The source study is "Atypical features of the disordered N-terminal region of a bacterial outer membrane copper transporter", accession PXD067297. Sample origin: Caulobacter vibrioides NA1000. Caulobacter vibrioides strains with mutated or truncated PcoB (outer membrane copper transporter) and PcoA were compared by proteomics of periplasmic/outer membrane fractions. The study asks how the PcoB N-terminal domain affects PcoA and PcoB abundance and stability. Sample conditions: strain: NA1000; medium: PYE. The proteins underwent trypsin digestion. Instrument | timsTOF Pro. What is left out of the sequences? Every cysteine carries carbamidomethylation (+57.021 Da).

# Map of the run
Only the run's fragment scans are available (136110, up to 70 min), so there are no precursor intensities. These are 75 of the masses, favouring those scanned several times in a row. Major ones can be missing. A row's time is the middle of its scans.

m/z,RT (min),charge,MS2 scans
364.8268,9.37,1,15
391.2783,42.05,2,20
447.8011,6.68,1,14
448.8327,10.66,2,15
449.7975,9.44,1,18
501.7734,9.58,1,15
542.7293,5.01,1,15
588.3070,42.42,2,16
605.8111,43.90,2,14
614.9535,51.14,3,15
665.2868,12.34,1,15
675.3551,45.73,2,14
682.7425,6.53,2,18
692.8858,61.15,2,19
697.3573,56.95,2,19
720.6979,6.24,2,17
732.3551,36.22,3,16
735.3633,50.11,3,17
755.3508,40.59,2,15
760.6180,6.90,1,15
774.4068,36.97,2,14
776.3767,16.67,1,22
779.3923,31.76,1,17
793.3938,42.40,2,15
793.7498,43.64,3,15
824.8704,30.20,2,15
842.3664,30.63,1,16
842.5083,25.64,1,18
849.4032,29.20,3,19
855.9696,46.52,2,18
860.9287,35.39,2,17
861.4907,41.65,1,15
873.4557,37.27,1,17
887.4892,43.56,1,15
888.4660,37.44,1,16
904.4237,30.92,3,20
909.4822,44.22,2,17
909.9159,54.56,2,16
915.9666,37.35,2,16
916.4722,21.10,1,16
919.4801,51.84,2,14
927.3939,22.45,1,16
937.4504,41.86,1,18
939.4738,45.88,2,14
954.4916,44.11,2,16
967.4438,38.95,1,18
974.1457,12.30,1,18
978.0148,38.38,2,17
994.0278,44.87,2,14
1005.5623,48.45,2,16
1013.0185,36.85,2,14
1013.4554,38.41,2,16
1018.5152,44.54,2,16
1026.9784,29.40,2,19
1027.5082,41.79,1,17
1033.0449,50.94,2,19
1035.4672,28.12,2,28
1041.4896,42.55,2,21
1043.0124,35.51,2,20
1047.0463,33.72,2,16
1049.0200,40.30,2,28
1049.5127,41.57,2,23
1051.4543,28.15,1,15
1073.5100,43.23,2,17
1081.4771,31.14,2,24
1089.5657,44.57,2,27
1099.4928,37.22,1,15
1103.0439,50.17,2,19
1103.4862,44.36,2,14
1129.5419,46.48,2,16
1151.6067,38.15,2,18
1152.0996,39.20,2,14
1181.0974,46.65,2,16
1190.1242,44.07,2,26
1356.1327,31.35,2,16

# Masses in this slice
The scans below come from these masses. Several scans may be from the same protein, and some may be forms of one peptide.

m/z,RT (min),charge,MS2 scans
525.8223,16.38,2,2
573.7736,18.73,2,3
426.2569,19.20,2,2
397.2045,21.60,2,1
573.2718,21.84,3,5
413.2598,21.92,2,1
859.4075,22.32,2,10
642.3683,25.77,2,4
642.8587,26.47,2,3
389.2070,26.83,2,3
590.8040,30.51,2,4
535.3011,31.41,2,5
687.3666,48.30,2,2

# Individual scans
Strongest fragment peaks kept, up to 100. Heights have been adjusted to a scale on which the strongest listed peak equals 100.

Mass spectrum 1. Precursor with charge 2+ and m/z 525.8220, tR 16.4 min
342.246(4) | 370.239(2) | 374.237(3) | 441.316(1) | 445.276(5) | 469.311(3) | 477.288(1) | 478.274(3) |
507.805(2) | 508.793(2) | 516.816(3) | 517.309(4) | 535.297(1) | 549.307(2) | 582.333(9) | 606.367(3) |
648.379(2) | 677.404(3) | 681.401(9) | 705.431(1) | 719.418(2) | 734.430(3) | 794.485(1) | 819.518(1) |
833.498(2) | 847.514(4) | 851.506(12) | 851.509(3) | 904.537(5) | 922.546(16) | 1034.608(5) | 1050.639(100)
Annotation:
342.246  a4+
370.239  b4+
374.237  y4+
441.316  a5+
445.276  y5+
469.311  b5+
516.816  precursor-H2O++
517.309  precursor-NH3++
582.333  y6+
606.367  b6+
677.404  b7+
681.401  y7+
734.430  b8+
794.485  y8+
819.518  a9+
847.514  b9+
851.509  y9+
904.537  b10+
922.546  y10+
1050.639  precursor+
Peptide call: KAGIVHAGIGK
Estimated confidence: 99%
From: Large ribosomal subunit protein uL1 (rplA, B8H0P3)

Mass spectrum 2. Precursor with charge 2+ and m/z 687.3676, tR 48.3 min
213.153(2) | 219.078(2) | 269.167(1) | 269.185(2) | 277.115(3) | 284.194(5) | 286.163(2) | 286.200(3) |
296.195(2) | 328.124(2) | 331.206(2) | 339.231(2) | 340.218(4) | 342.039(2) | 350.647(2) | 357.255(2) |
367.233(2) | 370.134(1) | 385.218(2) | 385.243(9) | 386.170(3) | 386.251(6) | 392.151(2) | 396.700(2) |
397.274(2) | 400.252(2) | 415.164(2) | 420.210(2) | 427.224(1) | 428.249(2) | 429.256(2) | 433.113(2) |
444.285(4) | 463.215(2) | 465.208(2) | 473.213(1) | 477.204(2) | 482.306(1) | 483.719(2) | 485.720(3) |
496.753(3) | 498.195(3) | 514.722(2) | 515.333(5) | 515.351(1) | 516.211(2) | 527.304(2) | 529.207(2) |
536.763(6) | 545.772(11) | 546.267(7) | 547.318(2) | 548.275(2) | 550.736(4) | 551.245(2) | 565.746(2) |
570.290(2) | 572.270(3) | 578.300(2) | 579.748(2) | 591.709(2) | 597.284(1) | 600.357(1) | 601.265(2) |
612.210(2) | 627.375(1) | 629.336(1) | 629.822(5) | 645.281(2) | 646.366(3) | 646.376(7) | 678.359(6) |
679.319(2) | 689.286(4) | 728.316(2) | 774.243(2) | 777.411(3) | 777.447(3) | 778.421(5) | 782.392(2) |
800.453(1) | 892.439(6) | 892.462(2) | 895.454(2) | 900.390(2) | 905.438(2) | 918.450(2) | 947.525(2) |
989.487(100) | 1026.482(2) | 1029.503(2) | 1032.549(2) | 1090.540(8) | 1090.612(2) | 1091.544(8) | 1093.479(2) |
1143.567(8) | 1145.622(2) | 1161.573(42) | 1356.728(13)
Annotation:
284.194  b3+
331.206  y3+
367.233  b4-H2O+
385.243  b4+
444.285  y4+
482.306  b5+
515.333  y5+
536.763  y10-H2O++
545.772  y10++
629.336  y6-NH3+
646.366  y6+
678.359  precursor-H2O++
777.411  y7+
892.439  y8+
989.487  y9+
1090.540  y10+
1091.544  y10+ 13C
1143.567  y11-H2O+
1161.573  y11+
Peptide call: VIATPDMMALVGR
Estimated confidence: 99%
From: Large ribosomal subunit protein uL1 (rplA, B8H0P3)

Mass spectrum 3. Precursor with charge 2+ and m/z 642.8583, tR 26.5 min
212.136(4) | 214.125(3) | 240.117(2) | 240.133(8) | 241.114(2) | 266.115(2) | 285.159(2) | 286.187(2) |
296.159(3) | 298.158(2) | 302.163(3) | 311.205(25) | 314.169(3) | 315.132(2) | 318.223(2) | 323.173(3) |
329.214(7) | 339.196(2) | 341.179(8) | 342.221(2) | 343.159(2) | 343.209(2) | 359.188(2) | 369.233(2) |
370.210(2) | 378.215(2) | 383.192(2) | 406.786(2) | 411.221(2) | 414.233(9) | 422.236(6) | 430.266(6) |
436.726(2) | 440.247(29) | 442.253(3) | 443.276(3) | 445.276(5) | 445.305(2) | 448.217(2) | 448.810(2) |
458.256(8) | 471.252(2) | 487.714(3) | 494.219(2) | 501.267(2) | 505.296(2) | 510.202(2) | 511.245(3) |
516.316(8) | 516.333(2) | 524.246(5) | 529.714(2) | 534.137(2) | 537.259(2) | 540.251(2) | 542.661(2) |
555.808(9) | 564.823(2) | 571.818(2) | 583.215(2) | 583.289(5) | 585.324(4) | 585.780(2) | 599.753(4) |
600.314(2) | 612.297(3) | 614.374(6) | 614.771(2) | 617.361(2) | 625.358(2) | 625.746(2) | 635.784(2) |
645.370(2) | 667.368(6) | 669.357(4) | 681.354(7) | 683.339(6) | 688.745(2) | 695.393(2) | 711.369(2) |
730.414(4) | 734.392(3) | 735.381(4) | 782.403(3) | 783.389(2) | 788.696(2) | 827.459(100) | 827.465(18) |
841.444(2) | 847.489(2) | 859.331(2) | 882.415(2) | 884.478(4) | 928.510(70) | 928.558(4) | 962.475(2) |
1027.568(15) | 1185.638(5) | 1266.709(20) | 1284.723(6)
Annotation:
240.133  b3-H2O+
339.196  b4-H2O+
370.210  internal VAQA
383.192  internal PN(+0.98)VA
414.233  y8++
430.266  a5+
440.247  b5-H2O+
445.276  y4+
458.256  b5+
505.296  y10-H2O++
516.316  y5+
555.808  y11-H2O++
564.823  y11++
730.414  y7+
827.465  y8+
928.510  y9+
1027.568  y10+
1185.638  y12+
1284.723  precursor+
Peptide call: VGTVTPN(+0.98)VAQAVK
Estimated confidence: 90%
From: Large ribosomal subunit protein uL1 (rplA, B8H0P3)

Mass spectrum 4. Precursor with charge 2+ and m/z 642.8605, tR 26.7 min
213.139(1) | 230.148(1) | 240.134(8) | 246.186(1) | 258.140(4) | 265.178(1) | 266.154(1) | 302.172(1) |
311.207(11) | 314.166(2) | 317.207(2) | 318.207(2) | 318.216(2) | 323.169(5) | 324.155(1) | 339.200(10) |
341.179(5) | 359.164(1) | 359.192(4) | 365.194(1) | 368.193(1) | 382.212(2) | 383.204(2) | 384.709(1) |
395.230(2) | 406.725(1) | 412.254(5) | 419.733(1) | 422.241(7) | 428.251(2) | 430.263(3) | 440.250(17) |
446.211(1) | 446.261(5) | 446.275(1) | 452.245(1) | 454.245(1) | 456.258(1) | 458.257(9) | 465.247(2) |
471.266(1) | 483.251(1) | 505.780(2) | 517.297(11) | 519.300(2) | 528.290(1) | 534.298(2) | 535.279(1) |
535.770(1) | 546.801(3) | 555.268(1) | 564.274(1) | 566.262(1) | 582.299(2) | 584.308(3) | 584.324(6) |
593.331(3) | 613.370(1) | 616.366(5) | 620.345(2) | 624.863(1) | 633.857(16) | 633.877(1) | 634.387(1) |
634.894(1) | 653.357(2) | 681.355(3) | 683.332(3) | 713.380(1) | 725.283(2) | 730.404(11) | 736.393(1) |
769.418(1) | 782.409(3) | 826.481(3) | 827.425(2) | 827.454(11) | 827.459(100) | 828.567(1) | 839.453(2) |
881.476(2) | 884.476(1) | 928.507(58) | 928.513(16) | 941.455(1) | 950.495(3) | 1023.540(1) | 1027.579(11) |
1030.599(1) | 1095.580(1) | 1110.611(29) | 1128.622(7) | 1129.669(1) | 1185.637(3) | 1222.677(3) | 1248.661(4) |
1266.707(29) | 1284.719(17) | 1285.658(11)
Same precursor as scan 3 and at about the same time. A modification may sit on another residue here, which would move the fragments between the two sites. The peaks in common include scan 3's b5+, y7+, y8+, y9+, y10+ and y12+.
Annotation:
230.148  a3+
240.134  b3-H2O+
258.140  b3+
302.172  internal TVT
339.200  b4-H2O+
359.192  internal GTVT
428.251  y4-H2O+
430.263  a5+
440.250  b5-H2O+
446.261  y4+
458.257  b5+
505.780  y10-NH3++
517.297  y5+
584.324  y12-H2O++
593.331  y12++
616.366  y6+
633.857  precursor-H2O++
713.380  y7-NH3+
730.404  y7+
827.459  y8+
839.453  b9+
928.507  y9+
950.495  b10-H2O+
1027.579  y10+
1110.611  y11-H2O+
1128.622  y11+
1185.637  y12+
1284.719  precursor+
Peptide call: VGTVTPNVAQ(+0.98)AVK
Estimated confidence: 95%
From: Large ribosomal subunit protein uL1 (rplA, B8H0P3)

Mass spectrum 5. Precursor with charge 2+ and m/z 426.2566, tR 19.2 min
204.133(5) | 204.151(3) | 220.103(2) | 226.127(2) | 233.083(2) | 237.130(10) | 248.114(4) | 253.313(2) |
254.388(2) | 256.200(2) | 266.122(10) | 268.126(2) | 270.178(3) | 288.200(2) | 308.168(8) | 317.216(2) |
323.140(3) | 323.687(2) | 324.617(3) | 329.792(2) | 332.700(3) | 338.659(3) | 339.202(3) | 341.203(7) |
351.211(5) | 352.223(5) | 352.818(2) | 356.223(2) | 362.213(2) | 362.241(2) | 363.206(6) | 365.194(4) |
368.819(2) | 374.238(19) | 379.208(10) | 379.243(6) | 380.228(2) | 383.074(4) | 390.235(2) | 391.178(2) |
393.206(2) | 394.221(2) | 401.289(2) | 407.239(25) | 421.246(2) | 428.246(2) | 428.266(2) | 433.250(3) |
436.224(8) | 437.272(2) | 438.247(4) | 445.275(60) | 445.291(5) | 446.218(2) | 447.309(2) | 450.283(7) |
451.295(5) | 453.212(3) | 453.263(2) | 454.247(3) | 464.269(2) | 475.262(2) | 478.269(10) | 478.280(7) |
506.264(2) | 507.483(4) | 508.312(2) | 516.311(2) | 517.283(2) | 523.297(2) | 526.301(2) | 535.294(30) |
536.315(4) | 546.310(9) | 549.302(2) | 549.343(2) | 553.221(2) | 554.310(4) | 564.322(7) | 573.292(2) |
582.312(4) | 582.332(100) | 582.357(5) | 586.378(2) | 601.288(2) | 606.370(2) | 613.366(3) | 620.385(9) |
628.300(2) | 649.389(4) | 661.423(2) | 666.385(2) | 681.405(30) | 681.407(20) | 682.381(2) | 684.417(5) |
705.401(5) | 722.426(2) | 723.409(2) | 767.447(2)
Against scan 1, the neutral mass is about 199.13 Da lighter. The peaks in common include scan 1's y4+, y5+, y6+ and y7+. Shifted by that mass: that scan's b5+ to 270.178 (b3+ here), b6+ to 407.239 (b4+ here), b7+ to 478.280 (b5+ here), b8+ to 535.294 (b6+ here), b10+ to 705.401 (b8+ here).
Annotation:
204.133  y2+
266.122  internal HAG
270.178  b3+
308.168  internal VHA
317.216  y3+
341.203  y7++
374.238  y4+
379.208  internal HAGI
379.243  a4+
407.239  b4+
428.246  y5-NH3+
445.275  y5+
478.280  b5+
517.283  b6-H2O+
535.294  b6+
582.332  y6+
681.405  y7+
705.401  b8+
Peptide call: GIVHAGIGK
Estimated confidence: 99%
From: Large ribosomal subunit protein uL1 (rplA, B8H0P3)

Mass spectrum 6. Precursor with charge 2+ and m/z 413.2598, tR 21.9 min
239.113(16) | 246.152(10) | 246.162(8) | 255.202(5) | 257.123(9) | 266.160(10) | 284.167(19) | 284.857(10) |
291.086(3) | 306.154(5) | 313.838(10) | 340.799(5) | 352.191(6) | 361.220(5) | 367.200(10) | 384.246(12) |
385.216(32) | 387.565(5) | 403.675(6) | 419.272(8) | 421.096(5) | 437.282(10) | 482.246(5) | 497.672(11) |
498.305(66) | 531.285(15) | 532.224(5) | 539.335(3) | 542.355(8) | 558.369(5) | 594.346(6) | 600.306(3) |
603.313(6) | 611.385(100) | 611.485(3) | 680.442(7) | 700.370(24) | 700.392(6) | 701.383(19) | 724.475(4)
Annotation:
239.113  internal TH
266.160  y2-H2O+
284.167  y2+
385.216  y3+
498.305  y4+
542.355  b5+
611.385  y5+
724.475  y6+
Peptide call: TLLLTHK
Estimated confidence: 99%
From: tRNA uridine 5-carboxymethylaminomethyl modification enzyme MnmG (mnmG, B8GW33)

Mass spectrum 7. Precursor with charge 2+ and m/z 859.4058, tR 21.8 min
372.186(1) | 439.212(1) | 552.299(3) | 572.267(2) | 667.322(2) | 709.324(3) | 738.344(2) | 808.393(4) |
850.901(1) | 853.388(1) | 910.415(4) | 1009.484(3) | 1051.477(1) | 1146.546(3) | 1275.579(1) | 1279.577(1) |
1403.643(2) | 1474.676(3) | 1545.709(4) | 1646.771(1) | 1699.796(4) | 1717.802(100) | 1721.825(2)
Annotation:
372.186  b5+
439.212  y3+
552.299  y4+
572.267  b7+
667.322  y5+
709.324  b8+
808.393  b9+
850.901  precursor-NH3++
853.388  y7+
910.415  y8+
1009.484  y9+
1051.477  b12+
1146.546  y10+
1275.579  y11+
1279.577  b14+
1403.643  y13+
1474.676  y14+
1545.709  y15+
1646.771  y16+
1717.802  precursor+
Peptide call: ATAAGAEHVGADDLYEK
Estimated confidence: 99%
From: Large ribosomal subunit protein uL1 (rplA, B8H0P3)

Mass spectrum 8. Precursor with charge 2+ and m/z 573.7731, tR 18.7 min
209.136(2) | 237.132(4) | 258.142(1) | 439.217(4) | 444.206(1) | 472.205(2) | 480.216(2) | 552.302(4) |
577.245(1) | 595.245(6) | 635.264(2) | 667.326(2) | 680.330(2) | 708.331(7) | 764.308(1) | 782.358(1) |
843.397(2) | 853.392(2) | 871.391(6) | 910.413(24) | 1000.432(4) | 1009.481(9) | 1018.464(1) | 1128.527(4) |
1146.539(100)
Against scan 7, the neutral mass is about 571.27 Da lighter. The peaks in common include scan 7's y3+, y4+, y5+, y7+, y8+ and y9+. Shifted by that mass: that scan's b9+ to 237.132 (b2+ here), b12+ to 480.216 (b5+ here).
Annotation:
209.136  a2+
237.132  b2+
258.142  y2-H2O+
439.217  y3+
480.216  b5+
552.302  y4+
595.245  b6+
667.326  y5+
680.330  a7+
708.331  b7+
782.358  y6+
843.397  a8+
853.392  y7+
871.391  b8+
910.413  y8+
1000.432  b9+
1009.481  y9+
1146.539  precursor+
Peptide call: HVGADDLYEK
Estimated confidence: 99%
From: Large ribosomal subunit protein uL1 (rplA, B8H0P3)

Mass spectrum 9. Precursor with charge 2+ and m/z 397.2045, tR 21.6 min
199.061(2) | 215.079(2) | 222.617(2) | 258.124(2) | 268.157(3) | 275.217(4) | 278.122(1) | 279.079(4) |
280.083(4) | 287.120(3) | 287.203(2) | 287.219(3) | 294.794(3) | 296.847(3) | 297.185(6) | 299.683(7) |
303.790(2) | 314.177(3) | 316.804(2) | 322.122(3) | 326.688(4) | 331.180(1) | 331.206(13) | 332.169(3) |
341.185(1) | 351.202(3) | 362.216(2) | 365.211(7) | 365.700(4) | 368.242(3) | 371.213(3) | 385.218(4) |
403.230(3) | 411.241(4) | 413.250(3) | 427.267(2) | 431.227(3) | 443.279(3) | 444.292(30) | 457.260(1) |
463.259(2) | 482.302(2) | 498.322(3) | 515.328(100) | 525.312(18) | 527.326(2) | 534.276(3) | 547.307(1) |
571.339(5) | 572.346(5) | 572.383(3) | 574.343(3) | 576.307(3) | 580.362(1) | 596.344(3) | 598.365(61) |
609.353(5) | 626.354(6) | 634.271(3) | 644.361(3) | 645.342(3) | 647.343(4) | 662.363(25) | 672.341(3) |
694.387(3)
Compared with scan 2, the neutral mass is about 580.33 Da lighter. Recurring here: that scan's y3+, y4+ and y5+.
Annotation:
279.079  b2+
322.122  a3+
331.206  y3+
427.267  y4-NH3+
444.292  y4+
515.328  y5+
598.365  y6-CH4SO+
645.342  y6-NH3+
662.363  y6+
Peptide call: MM(+15.99)ALVGR
Estimated confidence: 95%
From: Large ribosomal subunit protein uL1 (rplA, B8H0P3)

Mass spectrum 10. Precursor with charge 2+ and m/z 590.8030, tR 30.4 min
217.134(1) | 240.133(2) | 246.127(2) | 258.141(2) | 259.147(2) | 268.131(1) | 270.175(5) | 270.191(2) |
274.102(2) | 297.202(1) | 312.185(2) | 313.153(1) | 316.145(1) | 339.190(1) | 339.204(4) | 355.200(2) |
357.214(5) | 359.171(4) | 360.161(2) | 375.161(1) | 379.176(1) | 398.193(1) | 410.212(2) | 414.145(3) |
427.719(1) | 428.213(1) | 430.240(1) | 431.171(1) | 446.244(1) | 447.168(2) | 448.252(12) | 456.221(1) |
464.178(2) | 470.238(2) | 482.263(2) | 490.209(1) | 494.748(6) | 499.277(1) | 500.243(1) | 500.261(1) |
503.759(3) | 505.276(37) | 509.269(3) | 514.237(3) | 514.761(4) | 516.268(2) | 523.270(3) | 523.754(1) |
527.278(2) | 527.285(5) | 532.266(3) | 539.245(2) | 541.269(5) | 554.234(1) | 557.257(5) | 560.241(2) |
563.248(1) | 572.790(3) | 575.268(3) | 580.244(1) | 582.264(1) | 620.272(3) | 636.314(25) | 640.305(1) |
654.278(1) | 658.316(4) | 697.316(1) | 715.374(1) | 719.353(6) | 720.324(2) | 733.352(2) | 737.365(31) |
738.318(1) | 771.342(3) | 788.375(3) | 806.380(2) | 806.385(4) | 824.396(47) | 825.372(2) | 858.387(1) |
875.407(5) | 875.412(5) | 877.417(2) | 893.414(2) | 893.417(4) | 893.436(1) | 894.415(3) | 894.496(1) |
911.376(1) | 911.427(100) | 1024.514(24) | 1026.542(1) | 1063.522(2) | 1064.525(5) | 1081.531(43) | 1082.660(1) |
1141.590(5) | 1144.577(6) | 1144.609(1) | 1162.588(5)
Annotation:
339.204  b4-H2O+
357.214  b4+
359.171  internal GPGF
448.252  y4+
456.221  y9++
503.759  y10-H2O++
505.276  y5+
527.285  b6-H2O+
532.266  y11-H2O++
541.269  y11++
636.314  y6+
658.316  b7-H2O+
719.353  y7-H2O+
733.352  b8+
737.365  y7+
806.385  y8-H2O+
824.396  y8+
893.417  y9-H2O+
894.415  y9-H2O+ 13C
911.427  y9+
1024.514  y10+
1063.522  y11-H2O+
1081.531  y11+
Peptide call: VGLSSTMGPGFK
Estimated confidence: 99%
From: Large ribosomal subunit protein uL1 (rplA, B8H0P3)

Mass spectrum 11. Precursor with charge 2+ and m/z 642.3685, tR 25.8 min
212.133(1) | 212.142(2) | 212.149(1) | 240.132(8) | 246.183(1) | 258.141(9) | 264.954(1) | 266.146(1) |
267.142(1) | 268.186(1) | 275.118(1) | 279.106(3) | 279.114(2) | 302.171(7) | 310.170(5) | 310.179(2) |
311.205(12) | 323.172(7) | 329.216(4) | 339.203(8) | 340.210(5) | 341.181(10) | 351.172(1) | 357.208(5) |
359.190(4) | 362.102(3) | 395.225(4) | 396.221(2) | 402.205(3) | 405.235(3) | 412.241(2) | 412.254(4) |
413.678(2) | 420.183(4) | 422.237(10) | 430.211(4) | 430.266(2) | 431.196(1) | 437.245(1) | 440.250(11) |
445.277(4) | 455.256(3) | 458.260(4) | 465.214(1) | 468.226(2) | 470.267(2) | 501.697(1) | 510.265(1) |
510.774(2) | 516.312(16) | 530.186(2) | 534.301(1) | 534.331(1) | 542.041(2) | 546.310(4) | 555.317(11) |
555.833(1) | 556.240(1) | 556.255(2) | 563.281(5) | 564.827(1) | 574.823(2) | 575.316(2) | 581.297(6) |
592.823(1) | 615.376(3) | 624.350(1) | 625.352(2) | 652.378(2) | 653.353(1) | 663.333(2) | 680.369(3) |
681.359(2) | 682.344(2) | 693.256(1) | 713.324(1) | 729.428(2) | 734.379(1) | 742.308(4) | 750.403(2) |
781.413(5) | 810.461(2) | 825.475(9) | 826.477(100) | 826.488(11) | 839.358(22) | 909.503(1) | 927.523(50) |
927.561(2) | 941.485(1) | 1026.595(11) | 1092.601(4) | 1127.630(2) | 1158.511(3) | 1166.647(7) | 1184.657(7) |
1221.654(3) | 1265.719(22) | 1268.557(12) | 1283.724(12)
Relative to scan 3, this peptide measures about 0.98 Da lighter. Shared peaks include scan 3's b5+, y4+ and y5+. Moved by the same mass: that scan's y7+ to 729.428, y8+ to 826.477, y9+ to 927.523, y10+ to 1026.595, y12+ to 1184.657.
Annotation:
240.132  b3-H2O+
246.183  y2+
258.141  b3+
302.171  internal TVT
329.216  a4+
339.203  b4-H2O+
357.208  b4+
359.190  internal GTVT
405.235  y8-NH3++
430.266  a5+
440.250  b5-H2O+
445.277  y4+
455.256  y9-H2O++
458.260  b5+
510.265  internal PNVAQ
516.312  y5+
555.317  b6+
615.376  y6+
729.428  y7+
750.403  b8-H2O+
826.477  y8+
909.503  y9-H2O+
927.523  y9+
1026.595  y10+
1127.630  y11+
1166.647  y12-H2O+
1184.657  y12+
1283.724  precursor+
Peptide call: VGTVTPNVAQAVK
Estimated confidence: 99%
From: Large ribosomal subunit protein uL1 (rplA, B8H0P3)

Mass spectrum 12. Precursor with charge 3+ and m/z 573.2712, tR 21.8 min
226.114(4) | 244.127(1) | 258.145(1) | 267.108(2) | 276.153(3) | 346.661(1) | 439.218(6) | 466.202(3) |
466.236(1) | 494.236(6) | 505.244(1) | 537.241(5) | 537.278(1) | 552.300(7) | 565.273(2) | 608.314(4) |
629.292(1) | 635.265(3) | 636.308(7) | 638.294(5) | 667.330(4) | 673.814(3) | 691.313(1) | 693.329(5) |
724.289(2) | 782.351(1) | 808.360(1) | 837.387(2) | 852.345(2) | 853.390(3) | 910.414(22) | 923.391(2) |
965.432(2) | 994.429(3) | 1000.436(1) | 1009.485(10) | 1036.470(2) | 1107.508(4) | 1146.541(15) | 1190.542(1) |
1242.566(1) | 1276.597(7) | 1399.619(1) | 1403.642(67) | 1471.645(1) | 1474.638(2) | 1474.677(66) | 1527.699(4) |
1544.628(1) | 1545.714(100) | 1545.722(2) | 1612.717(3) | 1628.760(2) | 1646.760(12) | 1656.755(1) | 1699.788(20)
The same neutral mass as scan 7, in a different charge state and at about the same time. The peaks in common include scan 7's y7+, y8+, y9+, y10+, y13+, y14+, y15+ and y16+.
Annotation:
244.127  b3+
258.145  y2-H2O+
267.108  internal EH
276.153  y2+
439.218  y3+
505.244  y9++
552.300  y4+
629.292  y11-H2O++
638.294  y11++
667.330  y5+
673.814  y12++
691.313  b8-H2O+
782.351  y6+
853.390  y7+
910.414  y8+
1009.485  y9+
1146.541  y10+
1403.642  y13+
1474.677  y14+
1527.699  y15-H2O+
1545.714  y15+
1628.760  y16-H2O+
1646.760  y16+
Peptide call: ATAAGAEHVGADDLYEK
Estimated confidence: 99%
From: Large ribosomal subunit protein uL1 (rplA, B8H0P3)

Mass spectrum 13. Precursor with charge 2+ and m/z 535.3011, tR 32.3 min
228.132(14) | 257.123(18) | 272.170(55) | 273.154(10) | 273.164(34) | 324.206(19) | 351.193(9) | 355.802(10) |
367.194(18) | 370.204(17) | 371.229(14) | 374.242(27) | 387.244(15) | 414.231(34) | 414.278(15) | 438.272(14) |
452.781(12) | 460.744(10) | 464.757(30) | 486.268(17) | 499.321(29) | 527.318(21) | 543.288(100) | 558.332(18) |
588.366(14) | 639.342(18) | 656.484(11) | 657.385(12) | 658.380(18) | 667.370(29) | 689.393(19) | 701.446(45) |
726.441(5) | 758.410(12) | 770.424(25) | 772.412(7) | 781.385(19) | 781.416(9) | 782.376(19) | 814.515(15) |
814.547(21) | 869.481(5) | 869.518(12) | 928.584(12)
Annotation:
272.170  y2+
414.231  b4+
486.268  y4+
499.321  a5+
527.318  b5+
543.288  y5+
639.342  y6-NH3+
770.424  y7+
781.416  b8-NH3+
869.481  y8+
Peptide call: ISVNLGVDPR
Estimated confidence: 99%
From: Large ribosomal subunit protein uL1 (rplA, B8H0P3)

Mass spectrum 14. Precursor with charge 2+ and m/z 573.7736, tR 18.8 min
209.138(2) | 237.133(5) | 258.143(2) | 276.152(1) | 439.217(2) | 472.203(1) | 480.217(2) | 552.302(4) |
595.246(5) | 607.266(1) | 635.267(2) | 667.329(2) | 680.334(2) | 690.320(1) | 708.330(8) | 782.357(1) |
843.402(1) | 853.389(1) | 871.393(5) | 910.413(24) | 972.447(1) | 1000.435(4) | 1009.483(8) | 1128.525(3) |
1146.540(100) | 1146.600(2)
Same precursor as scan 8 and at about the same time. Recurring here: that scan's b9+, y3+, y4+, y5+, y6+, y7+, y8+ and y9+.
Annotation:
209.138  a2+
237.133  b2+
258.143  y2-H2O+
276.152  y2+
439.217  y3+
480.217  b5+
552.302  y4+
595.246  b6+
667.329  y5+
680.334  a7+
690.320  b7-H2O+
708.330  b7+
782.357  y6+
843.402  a8+
853.389  y7+
871.393  b8+
910.413  y8+
972.447  a9+
1000.435  b9+
1009.483  y9+
1146.540  precursor+
Peptide call: HVGADDLYEK
Estimated confidence: 99%
From: Large ribosomal subunit protein uL1 (rplA, B8H0P3)

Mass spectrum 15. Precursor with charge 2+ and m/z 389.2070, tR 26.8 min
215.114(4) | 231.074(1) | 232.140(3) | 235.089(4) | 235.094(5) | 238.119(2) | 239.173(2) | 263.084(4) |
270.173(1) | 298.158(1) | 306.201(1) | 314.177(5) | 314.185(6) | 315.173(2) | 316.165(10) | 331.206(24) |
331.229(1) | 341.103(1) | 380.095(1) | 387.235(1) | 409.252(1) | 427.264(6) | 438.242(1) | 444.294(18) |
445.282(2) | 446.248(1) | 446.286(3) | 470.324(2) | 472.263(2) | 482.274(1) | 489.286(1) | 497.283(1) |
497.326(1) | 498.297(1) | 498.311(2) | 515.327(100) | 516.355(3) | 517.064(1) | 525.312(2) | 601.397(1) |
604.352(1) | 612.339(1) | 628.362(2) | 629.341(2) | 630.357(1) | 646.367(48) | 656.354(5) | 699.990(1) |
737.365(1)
Compared with scan 9, the neutral mass is about 16.00 Da lighter. Shared peaks include that scan's y3+, y4+ and y5+. Shifted by that mass: that scan's b2+ to 263.084, y6+ to 646.367.
Annotation:
215.114  y2-NH3+
232.140  y2+
235.094  a2+
263.084  b2+
314.185  y3-NH3+
315.173  y6-NH3++
316.165  internal MAL
331.206  y3+
427.264  y4-NH3+
444.294  y4+
498.297  y5-NH3+
515.327  y5+
629.341  y6-NH3+
646.367  y6+
Peptide call: MMALVGR
Estimated confidence: 99%
From: Large ribosomal subunit protein uL1 (rplA, B8H0P3)

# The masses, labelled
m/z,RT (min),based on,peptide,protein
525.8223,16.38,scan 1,KAGIVHAGIGK,rplA
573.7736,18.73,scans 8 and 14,HVGADDLYEK,rplA
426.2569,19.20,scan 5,GIVHAGIGK,rplA
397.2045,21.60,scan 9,MM(+15.99)ALVGR,rplA
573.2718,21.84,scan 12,ATAAGAEHVGADDLYEK,rplA
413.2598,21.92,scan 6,TLLLTHK,mnmG
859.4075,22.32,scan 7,ATAAGAEHVGADDLYEK,rplA
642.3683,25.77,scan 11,VGTVTPNVAQAVK,rplA
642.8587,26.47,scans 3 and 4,VGTVTPNVAQ(+0.98)AVK,rplA
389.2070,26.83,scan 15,MMALVGR,rplA
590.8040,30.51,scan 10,VGLSSTMGPGFK,rplA
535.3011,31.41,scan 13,ISVNLGVDPR,rplA
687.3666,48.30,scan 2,VIATPDMMALVGR,rplA

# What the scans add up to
- Scans 1, 2, 3, 4, 5, 7, 8, 9, 10, 11, 12, 13, 14 and 15: 9 peptides of Large ribosomal subunit protein uL1 (rplA, B8H0P3). These scans cover residues 42-51, 85-101, 112-124, 140-152, 165-175 and 210-221 of its 229 residues.